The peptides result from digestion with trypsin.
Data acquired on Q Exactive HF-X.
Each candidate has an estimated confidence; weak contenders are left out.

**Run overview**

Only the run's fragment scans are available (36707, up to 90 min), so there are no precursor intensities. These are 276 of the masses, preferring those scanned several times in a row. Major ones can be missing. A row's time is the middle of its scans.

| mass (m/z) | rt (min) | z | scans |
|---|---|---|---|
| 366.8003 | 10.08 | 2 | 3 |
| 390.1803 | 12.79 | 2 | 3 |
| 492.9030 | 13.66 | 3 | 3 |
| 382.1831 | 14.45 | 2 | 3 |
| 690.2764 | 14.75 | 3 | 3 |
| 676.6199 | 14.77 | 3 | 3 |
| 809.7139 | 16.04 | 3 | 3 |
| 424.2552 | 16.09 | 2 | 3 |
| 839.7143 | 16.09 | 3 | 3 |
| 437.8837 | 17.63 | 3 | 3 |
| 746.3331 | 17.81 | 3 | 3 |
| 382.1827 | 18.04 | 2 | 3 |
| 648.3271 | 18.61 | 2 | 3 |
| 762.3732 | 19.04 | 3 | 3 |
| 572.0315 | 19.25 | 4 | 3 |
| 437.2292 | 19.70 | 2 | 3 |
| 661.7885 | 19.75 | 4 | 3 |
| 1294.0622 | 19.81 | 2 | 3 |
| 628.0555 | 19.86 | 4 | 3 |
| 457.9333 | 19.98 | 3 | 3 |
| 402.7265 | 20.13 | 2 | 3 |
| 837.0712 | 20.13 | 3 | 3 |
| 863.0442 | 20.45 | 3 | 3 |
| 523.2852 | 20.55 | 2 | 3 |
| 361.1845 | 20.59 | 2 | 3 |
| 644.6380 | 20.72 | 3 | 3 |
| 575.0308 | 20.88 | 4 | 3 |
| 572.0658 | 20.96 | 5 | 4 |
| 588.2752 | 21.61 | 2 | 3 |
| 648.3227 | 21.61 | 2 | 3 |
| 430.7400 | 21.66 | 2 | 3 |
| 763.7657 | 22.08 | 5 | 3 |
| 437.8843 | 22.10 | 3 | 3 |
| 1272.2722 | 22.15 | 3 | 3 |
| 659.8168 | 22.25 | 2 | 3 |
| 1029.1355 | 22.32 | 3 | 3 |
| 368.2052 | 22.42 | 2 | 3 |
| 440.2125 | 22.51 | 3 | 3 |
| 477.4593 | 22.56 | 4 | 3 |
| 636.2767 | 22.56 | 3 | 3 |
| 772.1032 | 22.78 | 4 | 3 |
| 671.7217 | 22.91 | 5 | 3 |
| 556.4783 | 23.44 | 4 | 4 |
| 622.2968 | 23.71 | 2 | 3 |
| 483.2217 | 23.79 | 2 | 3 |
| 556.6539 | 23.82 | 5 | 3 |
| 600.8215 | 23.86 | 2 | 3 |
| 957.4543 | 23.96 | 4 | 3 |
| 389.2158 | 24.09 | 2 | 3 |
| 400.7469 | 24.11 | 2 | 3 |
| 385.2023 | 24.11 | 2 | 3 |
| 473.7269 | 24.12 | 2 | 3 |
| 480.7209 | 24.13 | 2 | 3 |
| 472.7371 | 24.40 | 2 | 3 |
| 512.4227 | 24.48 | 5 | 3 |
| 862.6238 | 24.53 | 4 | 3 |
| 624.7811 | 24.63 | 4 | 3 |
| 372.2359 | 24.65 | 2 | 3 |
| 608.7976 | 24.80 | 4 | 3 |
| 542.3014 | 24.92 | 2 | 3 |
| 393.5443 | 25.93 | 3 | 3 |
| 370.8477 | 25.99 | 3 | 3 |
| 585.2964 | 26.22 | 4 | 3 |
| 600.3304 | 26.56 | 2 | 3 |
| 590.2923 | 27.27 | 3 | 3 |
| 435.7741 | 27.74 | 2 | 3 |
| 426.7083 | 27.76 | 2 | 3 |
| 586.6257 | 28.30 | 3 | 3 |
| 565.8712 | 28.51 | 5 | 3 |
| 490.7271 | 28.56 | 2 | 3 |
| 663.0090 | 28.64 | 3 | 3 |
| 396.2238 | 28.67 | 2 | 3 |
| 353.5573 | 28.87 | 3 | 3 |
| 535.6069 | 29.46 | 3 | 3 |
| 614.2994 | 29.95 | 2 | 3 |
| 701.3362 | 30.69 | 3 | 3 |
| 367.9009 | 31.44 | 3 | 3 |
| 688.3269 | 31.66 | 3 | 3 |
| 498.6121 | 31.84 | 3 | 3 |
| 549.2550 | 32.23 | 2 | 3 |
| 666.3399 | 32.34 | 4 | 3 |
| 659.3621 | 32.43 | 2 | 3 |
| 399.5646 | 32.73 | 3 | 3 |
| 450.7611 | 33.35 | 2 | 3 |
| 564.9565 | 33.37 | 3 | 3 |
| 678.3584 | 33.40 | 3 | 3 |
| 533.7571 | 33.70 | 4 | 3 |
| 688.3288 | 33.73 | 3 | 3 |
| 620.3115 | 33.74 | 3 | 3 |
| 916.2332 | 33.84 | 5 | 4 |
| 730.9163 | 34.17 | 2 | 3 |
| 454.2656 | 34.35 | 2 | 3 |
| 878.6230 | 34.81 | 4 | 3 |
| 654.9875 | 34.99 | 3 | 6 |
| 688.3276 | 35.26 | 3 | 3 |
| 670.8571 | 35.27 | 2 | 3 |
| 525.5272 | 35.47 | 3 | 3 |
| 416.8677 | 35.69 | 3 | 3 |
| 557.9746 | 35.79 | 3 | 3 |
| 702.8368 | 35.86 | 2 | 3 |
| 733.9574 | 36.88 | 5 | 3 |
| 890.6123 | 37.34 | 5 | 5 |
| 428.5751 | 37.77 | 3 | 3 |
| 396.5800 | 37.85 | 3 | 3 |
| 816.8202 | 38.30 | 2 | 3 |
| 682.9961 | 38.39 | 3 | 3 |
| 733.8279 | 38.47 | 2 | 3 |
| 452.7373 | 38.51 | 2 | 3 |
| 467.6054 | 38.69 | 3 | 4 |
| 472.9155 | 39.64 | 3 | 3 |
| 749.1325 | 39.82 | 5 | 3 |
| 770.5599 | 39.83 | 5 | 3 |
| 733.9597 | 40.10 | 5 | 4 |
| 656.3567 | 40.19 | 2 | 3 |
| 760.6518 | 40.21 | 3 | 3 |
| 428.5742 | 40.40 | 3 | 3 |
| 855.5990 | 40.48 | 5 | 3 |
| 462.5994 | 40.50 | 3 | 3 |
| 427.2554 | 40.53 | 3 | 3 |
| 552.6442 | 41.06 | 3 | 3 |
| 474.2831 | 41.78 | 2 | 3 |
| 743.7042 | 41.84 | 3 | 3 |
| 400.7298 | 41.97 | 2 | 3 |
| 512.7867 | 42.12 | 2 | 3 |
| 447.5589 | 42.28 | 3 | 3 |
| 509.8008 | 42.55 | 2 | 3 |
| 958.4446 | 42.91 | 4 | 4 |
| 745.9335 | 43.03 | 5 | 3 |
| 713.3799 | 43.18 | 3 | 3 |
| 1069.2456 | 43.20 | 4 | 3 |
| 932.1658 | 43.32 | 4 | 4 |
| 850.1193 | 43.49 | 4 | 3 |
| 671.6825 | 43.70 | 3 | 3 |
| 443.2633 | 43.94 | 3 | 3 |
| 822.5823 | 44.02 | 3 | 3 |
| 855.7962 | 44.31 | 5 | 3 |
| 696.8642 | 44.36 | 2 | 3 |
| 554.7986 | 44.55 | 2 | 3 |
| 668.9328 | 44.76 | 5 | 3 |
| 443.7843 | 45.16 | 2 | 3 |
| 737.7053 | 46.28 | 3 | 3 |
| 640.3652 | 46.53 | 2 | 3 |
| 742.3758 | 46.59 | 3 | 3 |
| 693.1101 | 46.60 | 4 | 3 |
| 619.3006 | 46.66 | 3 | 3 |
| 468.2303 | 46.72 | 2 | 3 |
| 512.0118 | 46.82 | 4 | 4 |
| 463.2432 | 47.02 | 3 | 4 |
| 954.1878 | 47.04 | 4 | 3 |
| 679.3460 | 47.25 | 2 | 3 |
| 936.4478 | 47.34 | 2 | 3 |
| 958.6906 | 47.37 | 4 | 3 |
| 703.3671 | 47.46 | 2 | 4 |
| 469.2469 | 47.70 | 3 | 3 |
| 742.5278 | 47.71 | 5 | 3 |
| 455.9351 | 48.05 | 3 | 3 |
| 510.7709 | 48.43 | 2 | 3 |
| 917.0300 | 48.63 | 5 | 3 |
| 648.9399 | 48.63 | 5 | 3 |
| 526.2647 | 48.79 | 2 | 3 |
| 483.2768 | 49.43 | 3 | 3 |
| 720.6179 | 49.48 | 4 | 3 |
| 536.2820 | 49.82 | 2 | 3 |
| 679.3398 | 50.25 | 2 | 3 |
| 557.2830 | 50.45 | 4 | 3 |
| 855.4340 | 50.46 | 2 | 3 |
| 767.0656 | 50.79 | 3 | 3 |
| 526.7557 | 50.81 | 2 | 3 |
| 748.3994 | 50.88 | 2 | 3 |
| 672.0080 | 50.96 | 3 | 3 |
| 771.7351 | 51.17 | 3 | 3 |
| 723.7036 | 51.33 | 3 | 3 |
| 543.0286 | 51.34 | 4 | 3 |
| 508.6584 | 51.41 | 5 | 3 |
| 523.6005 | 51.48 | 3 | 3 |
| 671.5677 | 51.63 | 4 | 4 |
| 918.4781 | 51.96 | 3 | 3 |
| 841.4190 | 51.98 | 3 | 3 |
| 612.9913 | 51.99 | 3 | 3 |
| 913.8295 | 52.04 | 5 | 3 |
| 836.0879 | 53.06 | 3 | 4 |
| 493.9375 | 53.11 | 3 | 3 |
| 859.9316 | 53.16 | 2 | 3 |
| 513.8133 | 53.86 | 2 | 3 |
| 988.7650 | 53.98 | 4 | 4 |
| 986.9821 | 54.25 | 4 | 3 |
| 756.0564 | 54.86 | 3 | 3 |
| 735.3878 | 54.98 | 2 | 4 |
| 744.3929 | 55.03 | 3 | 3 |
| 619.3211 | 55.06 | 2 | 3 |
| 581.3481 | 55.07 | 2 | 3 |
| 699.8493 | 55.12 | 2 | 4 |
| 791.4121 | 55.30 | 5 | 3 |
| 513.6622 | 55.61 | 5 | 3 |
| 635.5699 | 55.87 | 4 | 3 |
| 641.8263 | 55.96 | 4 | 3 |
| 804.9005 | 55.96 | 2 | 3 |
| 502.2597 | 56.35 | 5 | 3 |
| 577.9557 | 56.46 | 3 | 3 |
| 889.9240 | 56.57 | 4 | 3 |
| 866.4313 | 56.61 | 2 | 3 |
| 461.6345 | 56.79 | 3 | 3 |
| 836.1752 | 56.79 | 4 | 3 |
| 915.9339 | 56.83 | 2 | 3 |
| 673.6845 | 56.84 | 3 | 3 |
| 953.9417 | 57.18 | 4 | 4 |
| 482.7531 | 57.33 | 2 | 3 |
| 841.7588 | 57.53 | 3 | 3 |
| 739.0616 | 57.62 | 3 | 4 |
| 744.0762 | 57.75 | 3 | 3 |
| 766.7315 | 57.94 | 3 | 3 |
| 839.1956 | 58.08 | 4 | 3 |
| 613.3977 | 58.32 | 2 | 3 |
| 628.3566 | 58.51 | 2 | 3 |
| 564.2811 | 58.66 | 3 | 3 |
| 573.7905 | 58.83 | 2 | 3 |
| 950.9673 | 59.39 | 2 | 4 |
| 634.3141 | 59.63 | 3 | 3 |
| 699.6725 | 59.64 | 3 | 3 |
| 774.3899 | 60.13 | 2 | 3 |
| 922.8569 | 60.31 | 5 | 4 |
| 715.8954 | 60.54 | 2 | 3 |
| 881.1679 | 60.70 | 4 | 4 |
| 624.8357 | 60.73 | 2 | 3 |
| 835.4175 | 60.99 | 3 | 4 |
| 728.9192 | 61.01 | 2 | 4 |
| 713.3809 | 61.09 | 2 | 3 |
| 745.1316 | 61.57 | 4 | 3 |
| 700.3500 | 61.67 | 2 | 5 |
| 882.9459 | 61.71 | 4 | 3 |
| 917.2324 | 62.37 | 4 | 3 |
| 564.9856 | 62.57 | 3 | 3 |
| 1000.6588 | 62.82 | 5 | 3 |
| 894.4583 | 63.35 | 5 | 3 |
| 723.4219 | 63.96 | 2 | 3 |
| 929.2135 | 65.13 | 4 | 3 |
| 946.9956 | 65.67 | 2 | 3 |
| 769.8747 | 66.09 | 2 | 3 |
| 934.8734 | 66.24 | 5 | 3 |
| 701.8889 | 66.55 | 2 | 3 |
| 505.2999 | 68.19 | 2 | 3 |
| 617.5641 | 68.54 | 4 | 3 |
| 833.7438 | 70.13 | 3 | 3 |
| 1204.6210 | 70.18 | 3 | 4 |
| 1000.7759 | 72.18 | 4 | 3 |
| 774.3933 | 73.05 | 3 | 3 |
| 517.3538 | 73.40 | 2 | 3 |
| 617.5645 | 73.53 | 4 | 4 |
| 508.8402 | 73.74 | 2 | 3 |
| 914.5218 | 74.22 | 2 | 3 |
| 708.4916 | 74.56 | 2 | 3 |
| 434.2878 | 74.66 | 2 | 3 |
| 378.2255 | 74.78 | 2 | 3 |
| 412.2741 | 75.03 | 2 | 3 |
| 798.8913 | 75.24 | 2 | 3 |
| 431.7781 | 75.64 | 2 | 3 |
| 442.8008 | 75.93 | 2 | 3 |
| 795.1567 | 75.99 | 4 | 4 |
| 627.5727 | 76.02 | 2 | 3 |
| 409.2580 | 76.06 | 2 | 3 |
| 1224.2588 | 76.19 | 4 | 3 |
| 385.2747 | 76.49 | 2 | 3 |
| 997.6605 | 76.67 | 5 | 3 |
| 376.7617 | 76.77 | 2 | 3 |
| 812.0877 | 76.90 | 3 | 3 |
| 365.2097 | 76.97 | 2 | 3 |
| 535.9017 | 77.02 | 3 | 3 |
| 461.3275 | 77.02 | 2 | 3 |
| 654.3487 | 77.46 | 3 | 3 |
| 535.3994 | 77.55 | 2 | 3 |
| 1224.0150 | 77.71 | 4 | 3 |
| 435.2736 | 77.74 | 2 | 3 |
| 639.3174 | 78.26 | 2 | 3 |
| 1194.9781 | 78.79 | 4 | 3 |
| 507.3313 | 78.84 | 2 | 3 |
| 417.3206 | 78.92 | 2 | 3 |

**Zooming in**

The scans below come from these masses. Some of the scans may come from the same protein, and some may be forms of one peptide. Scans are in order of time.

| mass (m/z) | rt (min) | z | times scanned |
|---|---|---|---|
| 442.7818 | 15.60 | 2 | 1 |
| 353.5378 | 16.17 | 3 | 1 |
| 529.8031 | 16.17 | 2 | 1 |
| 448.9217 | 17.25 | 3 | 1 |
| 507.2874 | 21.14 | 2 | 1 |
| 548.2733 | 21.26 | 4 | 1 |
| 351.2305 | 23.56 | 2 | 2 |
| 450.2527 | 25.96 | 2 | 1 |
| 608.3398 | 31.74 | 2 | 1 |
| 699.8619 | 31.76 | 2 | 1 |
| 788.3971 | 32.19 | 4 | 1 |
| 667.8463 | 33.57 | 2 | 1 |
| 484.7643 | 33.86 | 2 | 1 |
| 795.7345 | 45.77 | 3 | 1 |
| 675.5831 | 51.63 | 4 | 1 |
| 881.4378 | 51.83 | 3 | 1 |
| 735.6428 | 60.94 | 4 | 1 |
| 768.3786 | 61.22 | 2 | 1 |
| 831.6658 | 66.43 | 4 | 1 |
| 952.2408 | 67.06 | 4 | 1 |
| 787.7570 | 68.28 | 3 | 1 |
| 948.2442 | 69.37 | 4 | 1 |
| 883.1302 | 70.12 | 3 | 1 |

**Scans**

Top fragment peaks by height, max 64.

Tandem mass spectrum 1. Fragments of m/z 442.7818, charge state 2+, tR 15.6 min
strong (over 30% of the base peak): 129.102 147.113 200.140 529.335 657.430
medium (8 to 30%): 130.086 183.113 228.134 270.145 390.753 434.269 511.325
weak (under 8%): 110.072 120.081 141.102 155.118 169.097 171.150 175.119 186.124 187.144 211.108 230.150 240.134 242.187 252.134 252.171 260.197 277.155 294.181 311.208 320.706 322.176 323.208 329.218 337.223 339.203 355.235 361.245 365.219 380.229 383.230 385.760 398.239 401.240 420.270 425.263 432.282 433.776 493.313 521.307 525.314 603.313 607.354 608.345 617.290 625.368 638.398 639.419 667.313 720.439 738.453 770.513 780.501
Interpreted peaks:
y1	147.11
y2	260.20
y3	361.25
y4	432.28
y5	529.34
y6	657.43
y6 2+	329.22
y7	770.51
y7 2+	385.76
b2	228.13
b6	625.37
b7	738.45
y1-H2O	129.10
y1-NH3	130.09
y2-H2O	242.19
y5-H2O	511.33
y6-H2O	639.42
y6-NH3 2+	320.71
b2-NH3	211.11
b3-NH3	339.20
b6-H2O	607.35
b6-NH3	608.35
b7-H2O	720.44
a2	200.14
parent-H2O 2+	433.78
parent-NH3 2+	434.27
int(PA-CO)	141.10
int(PA)	169.10
int(PAT-H2O)	252.13
int(PAT)	270.15
int(PATI)	383.23
int(KPAT)	398.24
Ranking:
1. NLKPATIK [0.99]

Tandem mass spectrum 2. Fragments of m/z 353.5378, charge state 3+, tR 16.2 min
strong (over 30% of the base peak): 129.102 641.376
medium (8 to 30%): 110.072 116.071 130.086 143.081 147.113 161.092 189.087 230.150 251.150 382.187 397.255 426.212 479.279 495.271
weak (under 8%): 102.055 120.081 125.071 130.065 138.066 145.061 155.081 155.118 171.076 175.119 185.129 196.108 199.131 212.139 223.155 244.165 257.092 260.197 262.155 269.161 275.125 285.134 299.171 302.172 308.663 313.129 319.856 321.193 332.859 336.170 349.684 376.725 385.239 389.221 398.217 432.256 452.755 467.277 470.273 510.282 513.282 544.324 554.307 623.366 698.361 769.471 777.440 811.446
Interpreted peaks:
y1	147.11
y2	260.20
y3	397.26
y3 2+	199.13
y4	544.32
y5	641.38
y5 2+	321.19
y6	769.47
y6 2+	385.24
y8 2+	479.28
y8 3+	319.86
b2	189.09
y1-H2O	129.10
y1-NH3	130.09
y6-NH3 2+	376.73
y8-H2O 2+	470.27
b2-H2O	171.08
a2	161.09
int(TK-H2O)	212.14
int(HL-CO)	223.16
int(TK)	230.15
int(HL)	251.15
int(FH)	285.13
int(PFH)	382.19
int(FHL)	398.22
int(PFHL)	495.27
int(KPFH)	510.28
imm. H	110.07
imm. F	120.08
Ranking:
1. TSTKPFHLK [0.99]

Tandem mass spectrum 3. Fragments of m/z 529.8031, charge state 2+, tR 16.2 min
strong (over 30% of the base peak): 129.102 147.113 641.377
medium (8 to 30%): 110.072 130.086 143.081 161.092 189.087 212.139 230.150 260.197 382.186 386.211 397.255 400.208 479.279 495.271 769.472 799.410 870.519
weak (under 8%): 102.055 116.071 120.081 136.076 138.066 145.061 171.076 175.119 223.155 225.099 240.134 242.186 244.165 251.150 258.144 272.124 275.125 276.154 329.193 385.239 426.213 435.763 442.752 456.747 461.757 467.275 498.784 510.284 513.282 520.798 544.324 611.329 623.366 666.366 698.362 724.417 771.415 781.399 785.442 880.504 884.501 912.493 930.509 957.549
The same neutral mass as scan 2, in a different charge state and at about the same time. Recurring here: that scan's y1, y2, y3, y4, y5, y6, y6 2+ and y8 2+.
Interpreted peaks:
y1	147.11
y2	260.20
y3	397.26
y4	544.32
y5	641.38
y6	769.47
y6 2+	385.24
y7	870.52
y7 2+	435.76
y8	957.55
y8 2+	479.28
b2	189.09
b5 2+	258.14
b7	799.41
b7 2+	400.21
b8	912.49
b8 2+	456.75
y1-H2O	129.10
y1-NH3	130.09
y2-H2O	242.19
b2-H2O	171.08
b3-H2O	272.12
b7-H2O	781.40
a2	161.09
a7	771.42
a8	884.50
parent-H2O 2+	520.80
int(TK-H2O)	212.14
int(HL-CO)	223.16
int(TK)	230.15
int(HL)	251.15
int(PFH)	382.19
int(PFHL)	495.27
int(KPFH)	510.28
imm. H	110.07
imm. F	120.08
Ranking:
1. TSTKPFHLK [0.99]

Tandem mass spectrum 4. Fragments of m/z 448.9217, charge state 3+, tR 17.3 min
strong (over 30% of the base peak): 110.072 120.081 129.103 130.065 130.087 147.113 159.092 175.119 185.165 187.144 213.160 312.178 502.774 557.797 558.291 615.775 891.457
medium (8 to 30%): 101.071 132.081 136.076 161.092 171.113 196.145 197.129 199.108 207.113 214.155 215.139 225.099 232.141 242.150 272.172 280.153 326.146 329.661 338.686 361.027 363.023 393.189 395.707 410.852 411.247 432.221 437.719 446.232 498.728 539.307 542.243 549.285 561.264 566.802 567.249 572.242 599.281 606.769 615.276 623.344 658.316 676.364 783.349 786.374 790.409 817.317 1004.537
Interpreted peaks:
y1	175.12
y2	312.18
y3	411.25
y4	539.31
y5	676.36
y5 2+	338.69
y6	790.41
y6 2+	395.71
y7	891.46
y7 2+	446.23
y8	1004.54
y8 2+	502.77
y9 2+	566.80
y10 2+	623.34
b2	213.16
y7-NH3 2+	437.72
y9-H2O 2+	557.80
y9-NH3 2+	558.29
a2	185.17
int(LT-CO)	187.14
int(LT-H2O)	197.13
int(LQ-CO)	214.16
int(LT)	215.14
int(LQ)	242.15
imm. Q	101.07
imm. H	110.07
Ranking:
1. VLQLTNHQVHR [0.99]

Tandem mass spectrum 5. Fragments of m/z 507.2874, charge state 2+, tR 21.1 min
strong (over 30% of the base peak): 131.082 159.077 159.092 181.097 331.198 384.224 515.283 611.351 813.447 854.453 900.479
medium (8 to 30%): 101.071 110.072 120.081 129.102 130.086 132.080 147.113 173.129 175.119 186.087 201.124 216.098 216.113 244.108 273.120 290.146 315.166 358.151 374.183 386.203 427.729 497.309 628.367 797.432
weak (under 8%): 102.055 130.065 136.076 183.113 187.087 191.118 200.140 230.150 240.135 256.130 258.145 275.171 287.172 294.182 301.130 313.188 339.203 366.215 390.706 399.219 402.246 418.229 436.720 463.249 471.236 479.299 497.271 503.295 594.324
Interpreted peaks:
y1	147.11
y3	331.20
y4	418.23
y5	515.28
y6	628.37
y8	813.45
y9	900.48
b2	201.12
b3	258.15
b4	386.20
y1-H2O	129.10
y1-NH3	130.09
y3-H2O	313.19
y5-H2O	497.27
b2-H2O	183.11
b3-H2O	240.14
a2	173.13
a3	230.15
int(SGQ)	273.12
int(QLP)	339.20
imm. Q	101.07
Ranking:
1. LSGQLPSPSK [0.99]

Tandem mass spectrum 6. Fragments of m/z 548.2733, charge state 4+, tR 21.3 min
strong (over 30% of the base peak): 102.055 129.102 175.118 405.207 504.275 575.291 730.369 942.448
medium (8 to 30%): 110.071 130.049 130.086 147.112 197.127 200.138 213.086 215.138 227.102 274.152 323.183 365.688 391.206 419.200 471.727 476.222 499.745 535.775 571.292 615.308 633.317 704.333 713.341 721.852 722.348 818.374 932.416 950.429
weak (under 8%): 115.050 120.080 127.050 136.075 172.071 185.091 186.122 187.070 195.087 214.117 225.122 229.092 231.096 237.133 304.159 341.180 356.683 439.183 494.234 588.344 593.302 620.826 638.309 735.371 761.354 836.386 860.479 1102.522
Interpreted peaks:
y1	175.12
y2	304.16
y3	405.21
y4	504.28
y5	633.32
y6	730.37
y6 2+	365.69
y8	942.45
y8 2+	471.73
y9 2+	535.78
y10 2+	571.29
y11 2+	620.83
b5	494.23
b6	593.30
b7	722.35
b9	836.39
b10	950.43
y5-H2O	615.31
y6-NH3	713.34
y6-H2O 2+	356.68
b2-H2O	225.12
b4-H2O	419.20
b5-H2O	476.22
b6-H2O	575.29
b7-H2O	704.33
b8-H2O	761.35
b9-H2O	818.37
b10-H2O	932.42
b12-H2O	1102.52
b15-H2O 2+	721.85
a1	102.06
a2	215.14
int(GG)	115.05
int(GN)	172.07
int(PD-CO)	185.09
int(NV-CO)	186.12
int(EG)	187.07
int(GH)	195.09
int(AK)	200.14
int(PD)	213.09
int(NV)	214.12
int(PE)	227.10
int(GGN)	229.09
int(TE)	231.10
int(KPD)	341.18
int(PDPE)	439.18
imm. H	110.07
Ranking:
1. ELGHGVEGGNVAKPDPEVTER [0.99]

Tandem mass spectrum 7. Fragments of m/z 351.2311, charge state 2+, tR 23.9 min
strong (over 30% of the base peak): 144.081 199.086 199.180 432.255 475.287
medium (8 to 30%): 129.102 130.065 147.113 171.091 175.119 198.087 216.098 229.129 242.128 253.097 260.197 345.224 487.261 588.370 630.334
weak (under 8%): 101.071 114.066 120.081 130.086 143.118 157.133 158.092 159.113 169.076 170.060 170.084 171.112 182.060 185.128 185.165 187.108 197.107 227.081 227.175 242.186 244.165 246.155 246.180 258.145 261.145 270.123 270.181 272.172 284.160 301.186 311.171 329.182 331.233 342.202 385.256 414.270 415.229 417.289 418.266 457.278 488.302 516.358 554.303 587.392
Interpreted peaks:
y1	147.11
y2	260.20
y3	331.23
y4	418.27
y5	475.29
y6	588.37
b2	227.18
y1-H2O	129.10
y1-NH3	130.09
y2-H2O	242.19
y5-H2O	457.28
a2	199.18
int(GSA-H2O)	198.09
int(GSA)	216.10
int(LGS)	258.15
int(LGSA)	329.18
Ranking:
1. LLGSALK [0.80]
2. AIVSALK [0.20]

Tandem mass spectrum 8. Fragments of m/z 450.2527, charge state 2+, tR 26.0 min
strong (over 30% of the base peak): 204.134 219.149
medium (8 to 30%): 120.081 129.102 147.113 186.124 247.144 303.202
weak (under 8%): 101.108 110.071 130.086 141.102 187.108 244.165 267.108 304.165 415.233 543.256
Interpreted peaks:
y1	147.11
y2	244.17
b2	267.11
b4	543.26
y1-H2O	129.10
y1-NH3	130.09
imm. K	101.11
imm. H	110.07
Ranking:
1. HELYLPK [0.75]

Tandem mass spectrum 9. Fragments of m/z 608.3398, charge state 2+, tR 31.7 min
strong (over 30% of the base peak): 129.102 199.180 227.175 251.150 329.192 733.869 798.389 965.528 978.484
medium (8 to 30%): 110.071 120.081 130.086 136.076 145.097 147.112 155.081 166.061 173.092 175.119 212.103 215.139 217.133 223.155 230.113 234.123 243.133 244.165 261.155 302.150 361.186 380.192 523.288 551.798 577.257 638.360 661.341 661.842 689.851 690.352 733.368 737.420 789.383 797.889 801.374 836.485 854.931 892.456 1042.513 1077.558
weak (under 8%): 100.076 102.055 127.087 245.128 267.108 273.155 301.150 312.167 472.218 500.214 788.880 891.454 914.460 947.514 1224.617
Interpreted peaks:
y1	147.11
y7	737.42
y8	836.49
y9	965.53
y10 2+	551.80
b2	251.15
b3	380.19
y1-H2O	129.10
y1-NH3	130.09
y9-H2O	947.51
a2	223.16
imm. E	102.06
imm. H	110.07
imm. F	120.08
Ranking:
1. LHEVVSGFSLK [0.99]
Looks chimeric with: ATGALYDYVNK (2+), giving b2 173.09, b3 230.11, y2 261.16, b4 301.15, y4 523.29, y6 801.37, y7 914.46, y9 1042.51

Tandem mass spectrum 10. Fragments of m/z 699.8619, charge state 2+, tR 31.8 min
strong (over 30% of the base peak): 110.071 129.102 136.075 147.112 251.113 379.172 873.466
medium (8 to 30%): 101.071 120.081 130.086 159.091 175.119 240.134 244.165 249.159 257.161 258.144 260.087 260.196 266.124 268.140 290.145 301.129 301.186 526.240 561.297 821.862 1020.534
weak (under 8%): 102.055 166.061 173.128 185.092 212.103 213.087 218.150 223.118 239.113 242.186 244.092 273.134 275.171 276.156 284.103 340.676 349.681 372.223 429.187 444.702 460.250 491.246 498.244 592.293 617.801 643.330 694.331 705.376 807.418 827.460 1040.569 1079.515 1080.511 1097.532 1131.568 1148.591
Interpreted peaks:
y1	147.11
y2	275.17
y4	491.25
y5	592.29
y6	705.38
y8	873.47
y9	1020.53
y10	1148.59
y11 2+	643.33
b2	251.11
b3	379.17
b4	526.24
b6	694.33
b7	807.42
y1-H2O	129.10
y1-NH3	130.09
y2-H2O	257.16
y2-NH3	258.14
y10-NH3	1131.57
b11-H2O 2+	617.80
a2	223.12
a4	498.24
int(HQ)	266.12
imm. Q	101.07
imm. E	102.06
imm. H	110.07
imm. F	120.08
Ranking:
1. [Acetyl]-AHQFPALTSEQK [0.90]

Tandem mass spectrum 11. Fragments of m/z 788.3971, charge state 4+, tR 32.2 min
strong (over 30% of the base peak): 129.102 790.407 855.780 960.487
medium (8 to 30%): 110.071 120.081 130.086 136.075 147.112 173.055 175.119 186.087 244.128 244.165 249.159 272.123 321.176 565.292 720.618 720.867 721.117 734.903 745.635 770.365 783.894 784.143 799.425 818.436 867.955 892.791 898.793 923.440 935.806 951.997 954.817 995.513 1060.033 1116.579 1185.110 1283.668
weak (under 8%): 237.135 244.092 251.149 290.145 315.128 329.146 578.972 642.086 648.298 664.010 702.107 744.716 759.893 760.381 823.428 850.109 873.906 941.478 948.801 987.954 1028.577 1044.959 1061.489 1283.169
Interpreted peaks:
y1	175.12
y5	565.29
y8	818.44
y10	1028.58
y13 2+	734.90
y14 2+	799.43
y15 2+	867.96
y15 3+	578.97
y17 2+	952.00
y18 2+	995.51
y18 3+	664.01
y19 2+	1060.03
y20 2+	1116.58
y20 3+	744.72
y21 2+	1185.11
y21 3+	790.41
y22 3+	823.43
y23 2+	1283.17
y23 3+	855.78
y24 3+	898.79
y25 3+	941.48
y26 3+	960.49
y26 4+	720.62
b2	173.06
b3	272.12
b4	329.15
a3	244.13
parent-H2O 4+	783.89
parent-NH3 4+	784.14
int(GQ)	186.09
int(VH)	237.14
int(HL)	251.15
int(GQE)	315.13
imm. H	110.07
imm. F	120.08
y26 4+ isotope	720.87
y26 4+ 2nd isotope	721.12
y23 2+ isotope	1283.67
Ranking:
1. DGVGQEPVHLESPAHEHRFPLGPVTSTTR [0.99]

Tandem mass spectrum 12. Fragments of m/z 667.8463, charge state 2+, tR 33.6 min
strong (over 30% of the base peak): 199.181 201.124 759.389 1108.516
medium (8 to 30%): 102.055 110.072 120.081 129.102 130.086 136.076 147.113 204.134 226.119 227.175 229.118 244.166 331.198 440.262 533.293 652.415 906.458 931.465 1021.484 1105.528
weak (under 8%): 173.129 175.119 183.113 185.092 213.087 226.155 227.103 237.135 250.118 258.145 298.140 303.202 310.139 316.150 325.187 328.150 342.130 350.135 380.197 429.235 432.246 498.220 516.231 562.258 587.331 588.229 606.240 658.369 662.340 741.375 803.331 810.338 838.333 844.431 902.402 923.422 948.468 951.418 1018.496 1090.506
Interpreted peaks:
y1	147.11
y2	244.17
y3	331.20
y4	432.25
y5	533.29
y6	662.34
y7	759.39
y7 2+	380.20
y8	906.46
y9	1021.48
y10	1108.52
b2	227.18
b4	429.24
y1-H2O	129.10
y1-NH3	130.09
y2-H2O	226.16
y7-H2O	741.38
y10-H2O	1090.51
a2	199.18
int(IS-CO)	173.13
int(IS-H2O)	183.11
int(SP)	185.09
int(IS)	201.12
int(PE)	227.10
int(ISD-H2O)	298.14
int(PET-H2O)	310.14
int(ISD)	316.15
int(PET)	328.15
int(SDF)	350.14
int(PETTS)	516.23
imm. E	102.06
imm. F	120.08
Ranking:
1. LISDFPETTSPK [0.99]

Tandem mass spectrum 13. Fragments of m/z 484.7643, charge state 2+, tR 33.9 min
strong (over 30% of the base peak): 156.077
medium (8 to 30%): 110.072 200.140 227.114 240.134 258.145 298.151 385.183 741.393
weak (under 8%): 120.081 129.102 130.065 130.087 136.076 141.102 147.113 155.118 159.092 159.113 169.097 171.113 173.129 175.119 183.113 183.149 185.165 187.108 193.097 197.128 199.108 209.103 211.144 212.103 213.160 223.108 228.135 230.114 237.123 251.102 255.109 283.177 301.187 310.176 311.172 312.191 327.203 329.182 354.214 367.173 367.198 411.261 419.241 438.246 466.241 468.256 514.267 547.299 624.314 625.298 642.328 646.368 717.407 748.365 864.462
Interpreted peaks:
y1	147.11
y2	310.18
y3	367.20
y4	514.27
y5	642.33
y6	741.39
b2	228.14
b3	327.20
y1-H2O	129.10
y1-NH3	130.09
y5-NH3	625.30
a2	200.14
imm. F	120.08
imm. Y	136.08
Ranking:
1. NLVQFGYK [0.99]

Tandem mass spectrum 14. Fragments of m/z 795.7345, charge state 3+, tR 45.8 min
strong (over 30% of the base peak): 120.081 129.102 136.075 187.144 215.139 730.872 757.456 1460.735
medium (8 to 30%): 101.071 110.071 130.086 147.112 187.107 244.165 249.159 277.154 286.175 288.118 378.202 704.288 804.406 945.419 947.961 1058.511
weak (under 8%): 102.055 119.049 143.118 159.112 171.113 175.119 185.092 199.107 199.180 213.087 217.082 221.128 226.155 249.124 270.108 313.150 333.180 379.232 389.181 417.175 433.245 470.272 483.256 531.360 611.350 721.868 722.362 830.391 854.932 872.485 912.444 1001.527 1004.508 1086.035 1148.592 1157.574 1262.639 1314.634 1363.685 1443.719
Interpreted peaks:
y1	147.11
y5	531.36
y7	757.46
y7 2+	379.23
y8	872.49
y9	1001.53
y10	1148.59
y11	1262.64
y12	1363.69
y13	1460.74
y13 2+	730.87
y14 2+	804.41
y15 2+	854.93
y16 2+	912.44
y17 2+	947.96
y18 2+	1004.51
y19 2+	1086.04
b2	215.14
b3	378.20
y1-H2O	129.10
y1-NH3	130.09
y13-NH3	1443.72
y13-H2O 2+	721.87
y13-NH3 2+	722.36
a2	187.14
int(PT-CO)	171.11
int(DP-CO)	185.09
int(PT)	199.11
int(DP)	213.09
int(DT)	217.08
int(TF-CO)	221.13
int(TF)	249.12
int(LY-CO)	249.16
int(ADT-H2O)	270.11
int(LY)	277.15
int(ADT)	288.12
int(PTN)	313.15
int(PEGAK)	483.26
int(PEGAKK)	611.35
int(PTNFED)	704.29
imm. E	102.06
imm. F	120.08
imm. Y	136.08
Ranking:
1. TLYLADTFPTNFEDPEGAKKK [0.99]

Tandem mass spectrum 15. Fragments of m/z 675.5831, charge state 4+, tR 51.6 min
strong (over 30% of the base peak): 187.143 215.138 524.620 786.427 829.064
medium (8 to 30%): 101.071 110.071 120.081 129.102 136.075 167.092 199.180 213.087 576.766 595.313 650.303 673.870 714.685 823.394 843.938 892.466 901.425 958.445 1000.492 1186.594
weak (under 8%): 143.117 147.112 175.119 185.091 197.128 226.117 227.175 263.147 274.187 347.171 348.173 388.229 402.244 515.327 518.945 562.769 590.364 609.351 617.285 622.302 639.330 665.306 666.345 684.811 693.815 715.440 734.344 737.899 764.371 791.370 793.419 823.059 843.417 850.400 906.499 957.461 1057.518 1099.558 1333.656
Interpreted peaks:
y1	175.12
y2	274.19
y3	388.23
y4 2+	263.15
y5	639.33
y7	901.43
y8	1000.49
y9	1099.56
y10	1186.59
y11	1333.66
y12 2+	764.37
y17 3+	714.69
y19 3+	791.37
y20 3+	829.06
b2	215.14
b16 2+	957.46
y5-NH3	622.30
b2-H2O	197.13
a2	187.14
int(IL-CO)	199.18
int(IL)	227.18
imm. H	110.07
imm. F	120.08
Ranking:
1. TILDDLRTEDH[Carbamidomethyl]FSVVDFNHNVR [0.65]

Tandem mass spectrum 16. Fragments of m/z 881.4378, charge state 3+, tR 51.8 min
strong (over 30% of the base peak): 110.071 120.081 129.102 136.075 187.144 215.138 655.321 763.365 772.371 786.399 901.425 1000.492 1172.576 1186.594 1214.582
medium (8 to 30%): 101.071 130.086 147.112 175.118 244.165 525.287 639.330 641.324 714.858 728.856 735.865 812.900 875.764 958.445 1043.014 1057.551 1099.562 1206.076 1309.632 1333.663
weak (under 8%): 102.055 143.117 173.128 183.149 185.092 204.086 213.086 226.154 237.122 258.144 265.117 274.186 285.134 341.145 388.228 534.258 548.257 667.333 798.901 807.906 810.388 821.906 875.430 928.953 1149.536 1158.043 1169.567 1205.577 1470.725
Interpreted peaks:
y1	175.12
y2	274.19
y3	388.23
y4	525.29
y5	639.33
y6	786.40
y7	901.43
y8	1000.49
y9	1099.56
y10	1186.59
y11	1333.66
y11 2+	667.33
y12	1470.73
y12 2+	735.87
y17 2+	1043.01
y19 2+	1158.04
y20 2+	1214.58
b2	215.14
b9	1057.55
b10	1172.58
b11	1309.63
b11 2+	655.32
b12 2+	728.86
b13 2+	772.37
b14 2+	821.91
b16 2+	928.95
y10-NH3	1169.57
y19-NH3 2+	1149.54
y20-H2O 2+	1205.58
y20-NH3 2+	1206.08
b13-H2O 2+	763.37
b14-H2O 2+	812.90
a2	187.14
parent-H2O 3+	875.43
parent-NH3 3+	875.76
int(HF)	285.13
imm. E	102.06
imm. H	110.07
imm. F	120.08
Ranking:
1. TILDDLRTEDHFSVVDFNHNVR [0.99]

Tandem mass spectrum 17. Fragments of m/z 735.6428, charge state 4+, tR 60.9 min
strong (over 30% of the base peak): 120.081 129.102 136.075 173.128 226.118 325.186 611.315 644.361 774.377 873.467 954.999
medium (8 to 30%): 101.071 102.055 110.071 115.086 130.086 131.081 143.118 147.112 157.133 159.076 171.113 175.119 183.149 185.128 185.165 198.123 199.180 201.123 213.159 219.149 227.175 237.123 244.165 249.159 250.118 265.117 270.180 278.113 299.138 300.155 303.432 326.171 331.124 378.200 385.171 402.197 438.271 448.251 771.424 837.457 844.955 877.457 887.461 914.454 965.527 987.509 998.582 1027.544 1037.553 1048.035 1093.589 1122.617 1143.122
Interpreted peaks:
y1	147.11
y6	644.36
y10	998.58
y19 2+	987.51
y21 2+	1093.59
y22 2+	1143.12
y24 3+	837.46
b2	159.08
b4	331.12
y1-H2O	129.10
y1-NH3	130.09
b21-NH3 2+	1048.04
a2	131.08
imm. Q	101.07
imm. E	102.06
imm. H	110.07
Ranking:
1. ASDGVPQVIVVLTHGHSEDGLALPSAELK [0.90]

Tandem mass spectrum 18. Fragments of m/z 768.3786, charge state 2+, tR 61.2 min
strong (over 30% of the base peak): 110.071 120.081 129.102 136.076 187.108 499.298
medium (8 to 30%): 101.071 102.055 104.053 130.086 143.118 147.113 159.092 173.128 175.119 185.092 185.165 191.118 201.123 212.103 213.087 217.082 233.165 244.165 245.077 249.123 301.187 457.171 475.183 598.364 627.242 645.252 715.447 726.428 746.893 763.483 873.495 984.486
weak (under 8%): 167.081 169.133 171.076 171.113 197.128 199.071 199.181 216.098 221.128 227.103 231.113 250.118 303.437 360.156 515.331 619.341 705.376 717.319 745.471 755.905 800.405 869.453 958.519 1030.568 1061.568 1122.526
Interpreted peaks:
y1	175.12
y4	499.30
y5	598.36
y6	726.43
y7	873.50
y9	1061.57
b3	360.16
b4	475.18
b4-H2O	457.17
b6-H2O	645.25
a2	231.11
imm. Q	101.07
imm. F	120.08
Ranking:
1. [Gln->pyro-Glu]-QFTDSTFQVPVQR [0.99]

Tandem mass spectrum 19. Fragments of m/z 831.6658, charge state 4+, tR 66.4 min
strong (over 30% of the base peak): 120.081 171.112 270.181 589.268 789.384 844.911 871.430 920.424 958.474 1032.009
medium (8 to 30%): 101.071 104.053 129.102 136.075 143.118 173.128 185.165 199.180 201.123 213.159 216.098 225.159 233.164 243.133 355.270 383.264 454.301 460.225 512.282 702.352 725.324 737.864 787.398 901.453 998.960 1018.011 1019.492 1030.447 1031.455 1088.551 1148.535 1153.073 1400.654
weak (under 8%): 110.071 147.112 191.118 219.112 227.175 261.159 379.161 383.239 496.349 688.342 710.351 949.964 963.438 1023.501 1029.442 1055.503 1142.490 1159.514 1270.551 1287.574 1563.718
Interpreted peaks:
y4	460.23
y5	589.27
y6	702.35
y7	789.38
y8	920.42
y9	1019.49
y10	1148.54
b13 2+	737.86
b14 2+	787.40
b15 2+	844.91
b16 2+	901.45
b17 2+	958.47
b18 2+	1032.01
b18 3+	688.34
b19 2+	1088.55
b20 2+	1153.07
b17-NH3 2+	949.96
b18-NH3 2+	1023.50
int(LG-CO)	143.12
int(LG)	171.11
int(SL-CO)	173.13
int(SL)	201.12
int(FL-CO)	233.16
int(LE)	243.13
int(FL)	261.16
imm. M	104.05
imm. H	110.07
imm. F	120.08
imm. Y	136.08
Ranking:
1. GRFPLYNLGFGHDVDLNFLEVMSLENNGR [0.90]

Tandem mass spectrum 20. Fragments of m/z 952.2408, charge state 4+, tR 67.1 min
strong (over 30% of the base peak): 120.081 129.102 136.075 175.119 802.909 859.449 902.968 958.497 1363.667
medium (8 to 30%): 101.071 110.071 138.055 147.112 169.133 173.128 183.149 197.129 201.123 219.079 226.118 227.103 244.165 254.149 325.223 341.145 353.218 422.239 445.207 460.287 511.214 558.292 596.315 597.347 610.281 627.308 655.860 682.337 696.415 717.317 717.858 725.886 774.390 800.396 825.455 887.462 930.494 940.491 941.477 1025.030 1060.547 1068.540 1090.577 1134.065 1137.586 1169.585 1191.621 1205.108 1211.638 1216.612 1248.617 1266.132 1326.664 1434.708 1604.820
Interpreted peaks:
y1	175.12
y4	460.29
y5	597.35
y6	696.42
y7	825.46
y9	1090.58
y10	1191.62
y10 2+	596.32
y12	1363.67
y12 2+	682.34
y13	1434.71
y13 2+	717.86
y15	1604.82
y15 2+	802.91
y16 2+	859.45
y17 2+	902.97
y19 2+	1025.03
y20 2+	1060.55
y21 2+	1134.07
y22 2+	1169.59
y23 2+	1205.11
y24 2+	1248.62
y26 2+	1326.66
b7	627.31
b9	887.46
b10	958.50
b13	1211.64
y24-CH4SO 2+	1216.61
b6-NH3	511.21
b7-NH3	610.28
b10-H2O	940.49
b10-NH3	941.48
b12-NH3	1137.59
a2	129.10
int(PV-CO)	169.13
int(LS-CO)	173.13
int(PV)	197.13
int(LS)	201.12
int(AM[Oxidation])	219.08
int(PVG)	254.15
int(PVGV)	353.22
imm. Q	101.07
imm. H	110.07
imm. F	120.08
Ranking:
1. VGAADNVFLAPVGVSAAM[Oxidation]AMLSLGLAGDTHQEVHTALR [0.90]
2. VGAADNVFLAPVGVSAAMAM[Oxidation]LSLGLAGDTHQEVHTALR [0.05]

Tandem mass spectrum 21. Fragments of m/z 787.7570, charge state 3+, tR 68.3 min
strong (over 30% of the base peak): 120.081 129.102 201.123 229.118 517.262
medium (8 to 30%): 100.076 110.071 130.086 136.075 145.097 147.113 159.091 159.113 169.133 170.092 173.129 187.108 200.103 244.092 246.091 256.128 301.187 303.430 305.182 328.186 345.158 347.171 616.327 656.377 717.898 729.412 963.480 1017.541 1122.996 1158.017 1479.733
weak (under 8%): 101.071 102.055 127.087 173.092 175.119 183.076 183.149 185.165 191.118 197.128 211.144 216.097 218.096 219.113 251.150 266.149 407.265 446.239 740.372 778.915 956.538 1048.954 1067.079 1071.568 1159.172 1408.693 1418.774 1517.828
Interpreted peaks:
y1	147.11
y3	305.18
y5	517.26
y6	616.33
y7	729.41
y9	956.54
y10	1071.57
y13 2+	717.90
y19 2+	1017.54
y20 2+	1067.08
b2	229.12
b3	328.19
y1-H2O	129.10
y1-NH3	130.09
a2	201.12
imm. Q	101.07
imm. H	110.07
Ranking:
1. DIVTNN[Deamidated]GVIHLIDQVLVPDSAK [0.75]
2. DIVTN[Deamidated]NGVIHLIDQVLVPDSAK [0.15]

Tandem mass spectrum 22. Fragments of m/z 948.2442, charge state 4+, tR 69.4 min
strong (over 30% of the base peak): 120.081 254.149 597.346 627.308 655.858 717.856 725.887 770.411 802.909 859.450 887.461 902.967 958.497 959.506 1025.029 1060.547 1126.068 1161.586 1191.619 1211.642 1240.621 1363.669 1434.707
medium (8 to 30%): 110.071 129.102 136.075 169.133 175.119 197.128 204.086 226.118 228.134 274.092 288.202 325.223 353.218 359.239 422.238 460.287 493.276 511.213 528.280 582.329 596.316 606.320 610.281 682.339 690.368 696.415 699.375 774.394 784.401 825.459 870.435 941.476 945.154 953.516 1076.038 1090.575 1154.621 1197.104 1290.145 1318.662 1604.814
Against scan 20, this peptide measures about 15.99 Da lighter. Shared peaks include scan 20's y13, y13 2+, y15, y15 2+, y16 2+, y17 2+, y19 2+ and y20 2+. Moved by the same mass, divided by the ion's charge: that scan's y21 2+ to 1126.07, y22 2+ to 1161.59, y23 2+ to 1197.10, y24 2+ to 1240.62, y26 2+ to 1318.66.
Interpreted peaks:
y1	175.12
y2	288.20
y3	359.24
y4	460.29
y5	597.35
y6	696.42
y7	825.46
y8	953.52
y9	1090.58
y10	1191.62
y10 2+	596.32
y12	1363.67
y12 2+	682.34
y13	1434.71
y13 2+	717.86
y14 2+	774.39
y15	1604.81
y15 2+	802.91
y16 2+	859.45
y17 2+	902.97
y18 2+	959.51
y19 2+	1025.03
y20 2+	1060.55
y21 2+	1126.07
y22 2+	1161.59
y23 2+	1197.10
y24 2+	1240.62
y25 2+	1290.15
y26 2+	1318.66
b3	228.13
b7	627.31
b9	887.46
b10	958.50
b12	1154.62
b13	1211.64
b6-NH3	511.21
b7-NH3	610.28
b9-NH3	870.44
b10-NH3	941.48
a2	129.10
int(PV-CO)	169.13
int(PV)	197.13
int(PVG)	254.15
int(PVGV)	353.22
imm. H	110.07
imm. F	120.08
Ranking:
1. VGAADNVFLAPVGVSAAMAMLSLGLAGDTHQEVHTALR [0.99]

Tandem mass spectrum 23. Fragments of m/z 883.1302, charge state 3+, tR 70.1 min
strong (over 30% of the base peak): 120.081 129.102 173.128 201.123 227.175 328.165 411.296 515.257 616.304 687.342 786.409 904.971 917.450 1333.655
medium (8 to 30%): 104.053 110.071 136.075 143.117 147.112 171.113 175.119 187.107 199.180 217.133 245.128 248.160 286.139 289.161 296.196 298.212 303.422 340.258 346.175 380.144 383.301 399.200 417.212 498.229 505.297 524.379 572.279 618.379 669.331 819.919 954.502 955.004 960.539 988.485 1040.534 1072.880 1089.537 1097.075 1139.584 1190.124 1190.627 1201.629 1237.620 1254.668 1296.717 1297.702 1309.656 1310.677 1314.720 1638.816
Interpreted peaks:
y1	175.12
y2	289.16
y4	515.26
y5	616.30
y6	687.34
y7	786.41
y8	917.45
y9	988.49
y10	1089.54
y12	1333.66
b2	227.18
b3	340.26
b4	411.30
b5	524.38
b13	1314.72
y4-NH3	498.23
y6-H2O	669.33
b13-H2O	1296.72
b13-NH3	1297.70
a2	199.18
a4	383.30
int(IG-CO)	143.12
int(IG)	171.11
int(PF-CO)	217.13
int(PF)	245.13
int(LLA)	298.21
int(PFT-H2O)	328.17
int(PFT)	346.18
int(TAPF)	417.21
imm. M	104.05
imm. F	120.08
Ranking:
1. ILLAIGGWNFGTAPFTAMVATPENR [0.99]

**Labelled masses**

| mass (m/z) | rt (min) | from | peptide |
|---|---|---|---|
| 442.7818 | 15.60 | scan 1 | NLKPATIK |
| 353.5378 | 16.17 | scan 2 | TSTKPFHLK |
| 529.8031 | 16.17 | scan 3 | TSTKPFHLK |
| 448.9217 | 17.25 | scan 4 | VLQLTNHQVHR |
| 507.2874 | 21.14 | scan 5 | LSGQLPSPSK |
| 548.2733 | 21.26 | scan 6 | ELGHGVEGGNVAKPDPEVTER |
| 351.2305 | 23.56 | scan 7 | LLGSALK (uncertain) |
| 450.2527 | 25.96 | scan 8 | HELYLPK (uncertain) |
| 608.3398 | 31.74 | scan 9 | LHEVVSGFSLK |
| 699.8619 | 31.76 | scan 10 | [Acetyl]-AHQFPALTSEQK |
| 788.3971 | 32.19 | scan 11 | DGVGQEPVHLESPAHEHRFPLGPVTSTTR |
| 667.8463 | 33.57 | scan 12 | LISDFPETTSPK |
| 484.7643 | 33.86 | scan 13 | NLVQFGYK |
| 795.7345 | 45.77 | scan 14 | TLYLADTFPTNFEDPEGAKKK |
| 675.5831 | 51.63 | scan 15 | TILDDLRTEDH[Carbamidomethyl]FSVVDFNHNVR (uncertain) |
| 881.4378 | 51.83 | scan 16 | TILDDLRTEDHFSVVDFNHNVR |
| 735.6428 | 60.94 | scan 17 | ASDGVPQVIVVLTHGHSEDGLALPSAELK |
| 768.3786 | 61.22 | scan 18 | [Gln->pyro-Glu]-QFTDSTFQVPVQR |
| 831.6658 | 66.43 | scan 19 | GRFPLYNLGFGHDVDLNFLEVMSLENNGR |
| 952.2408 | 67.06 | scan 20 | VGAADNVFLAPVGVSAAM[Oxidation]AMLSLGLAGDTHQEVHTALR (site uncertain) |
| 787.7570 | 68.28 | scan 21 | DIVTNN[Deamidated]GVIHLIDQVLVPDSAK (site uncertain) |
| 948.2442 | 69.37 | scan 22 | VGAADNVFLAPVGVSAAMAMLSLGLAGDTHQEVHTALR |
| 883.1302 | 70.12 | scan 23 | ILLAIGGWNFGTAPFTAMVATPENR |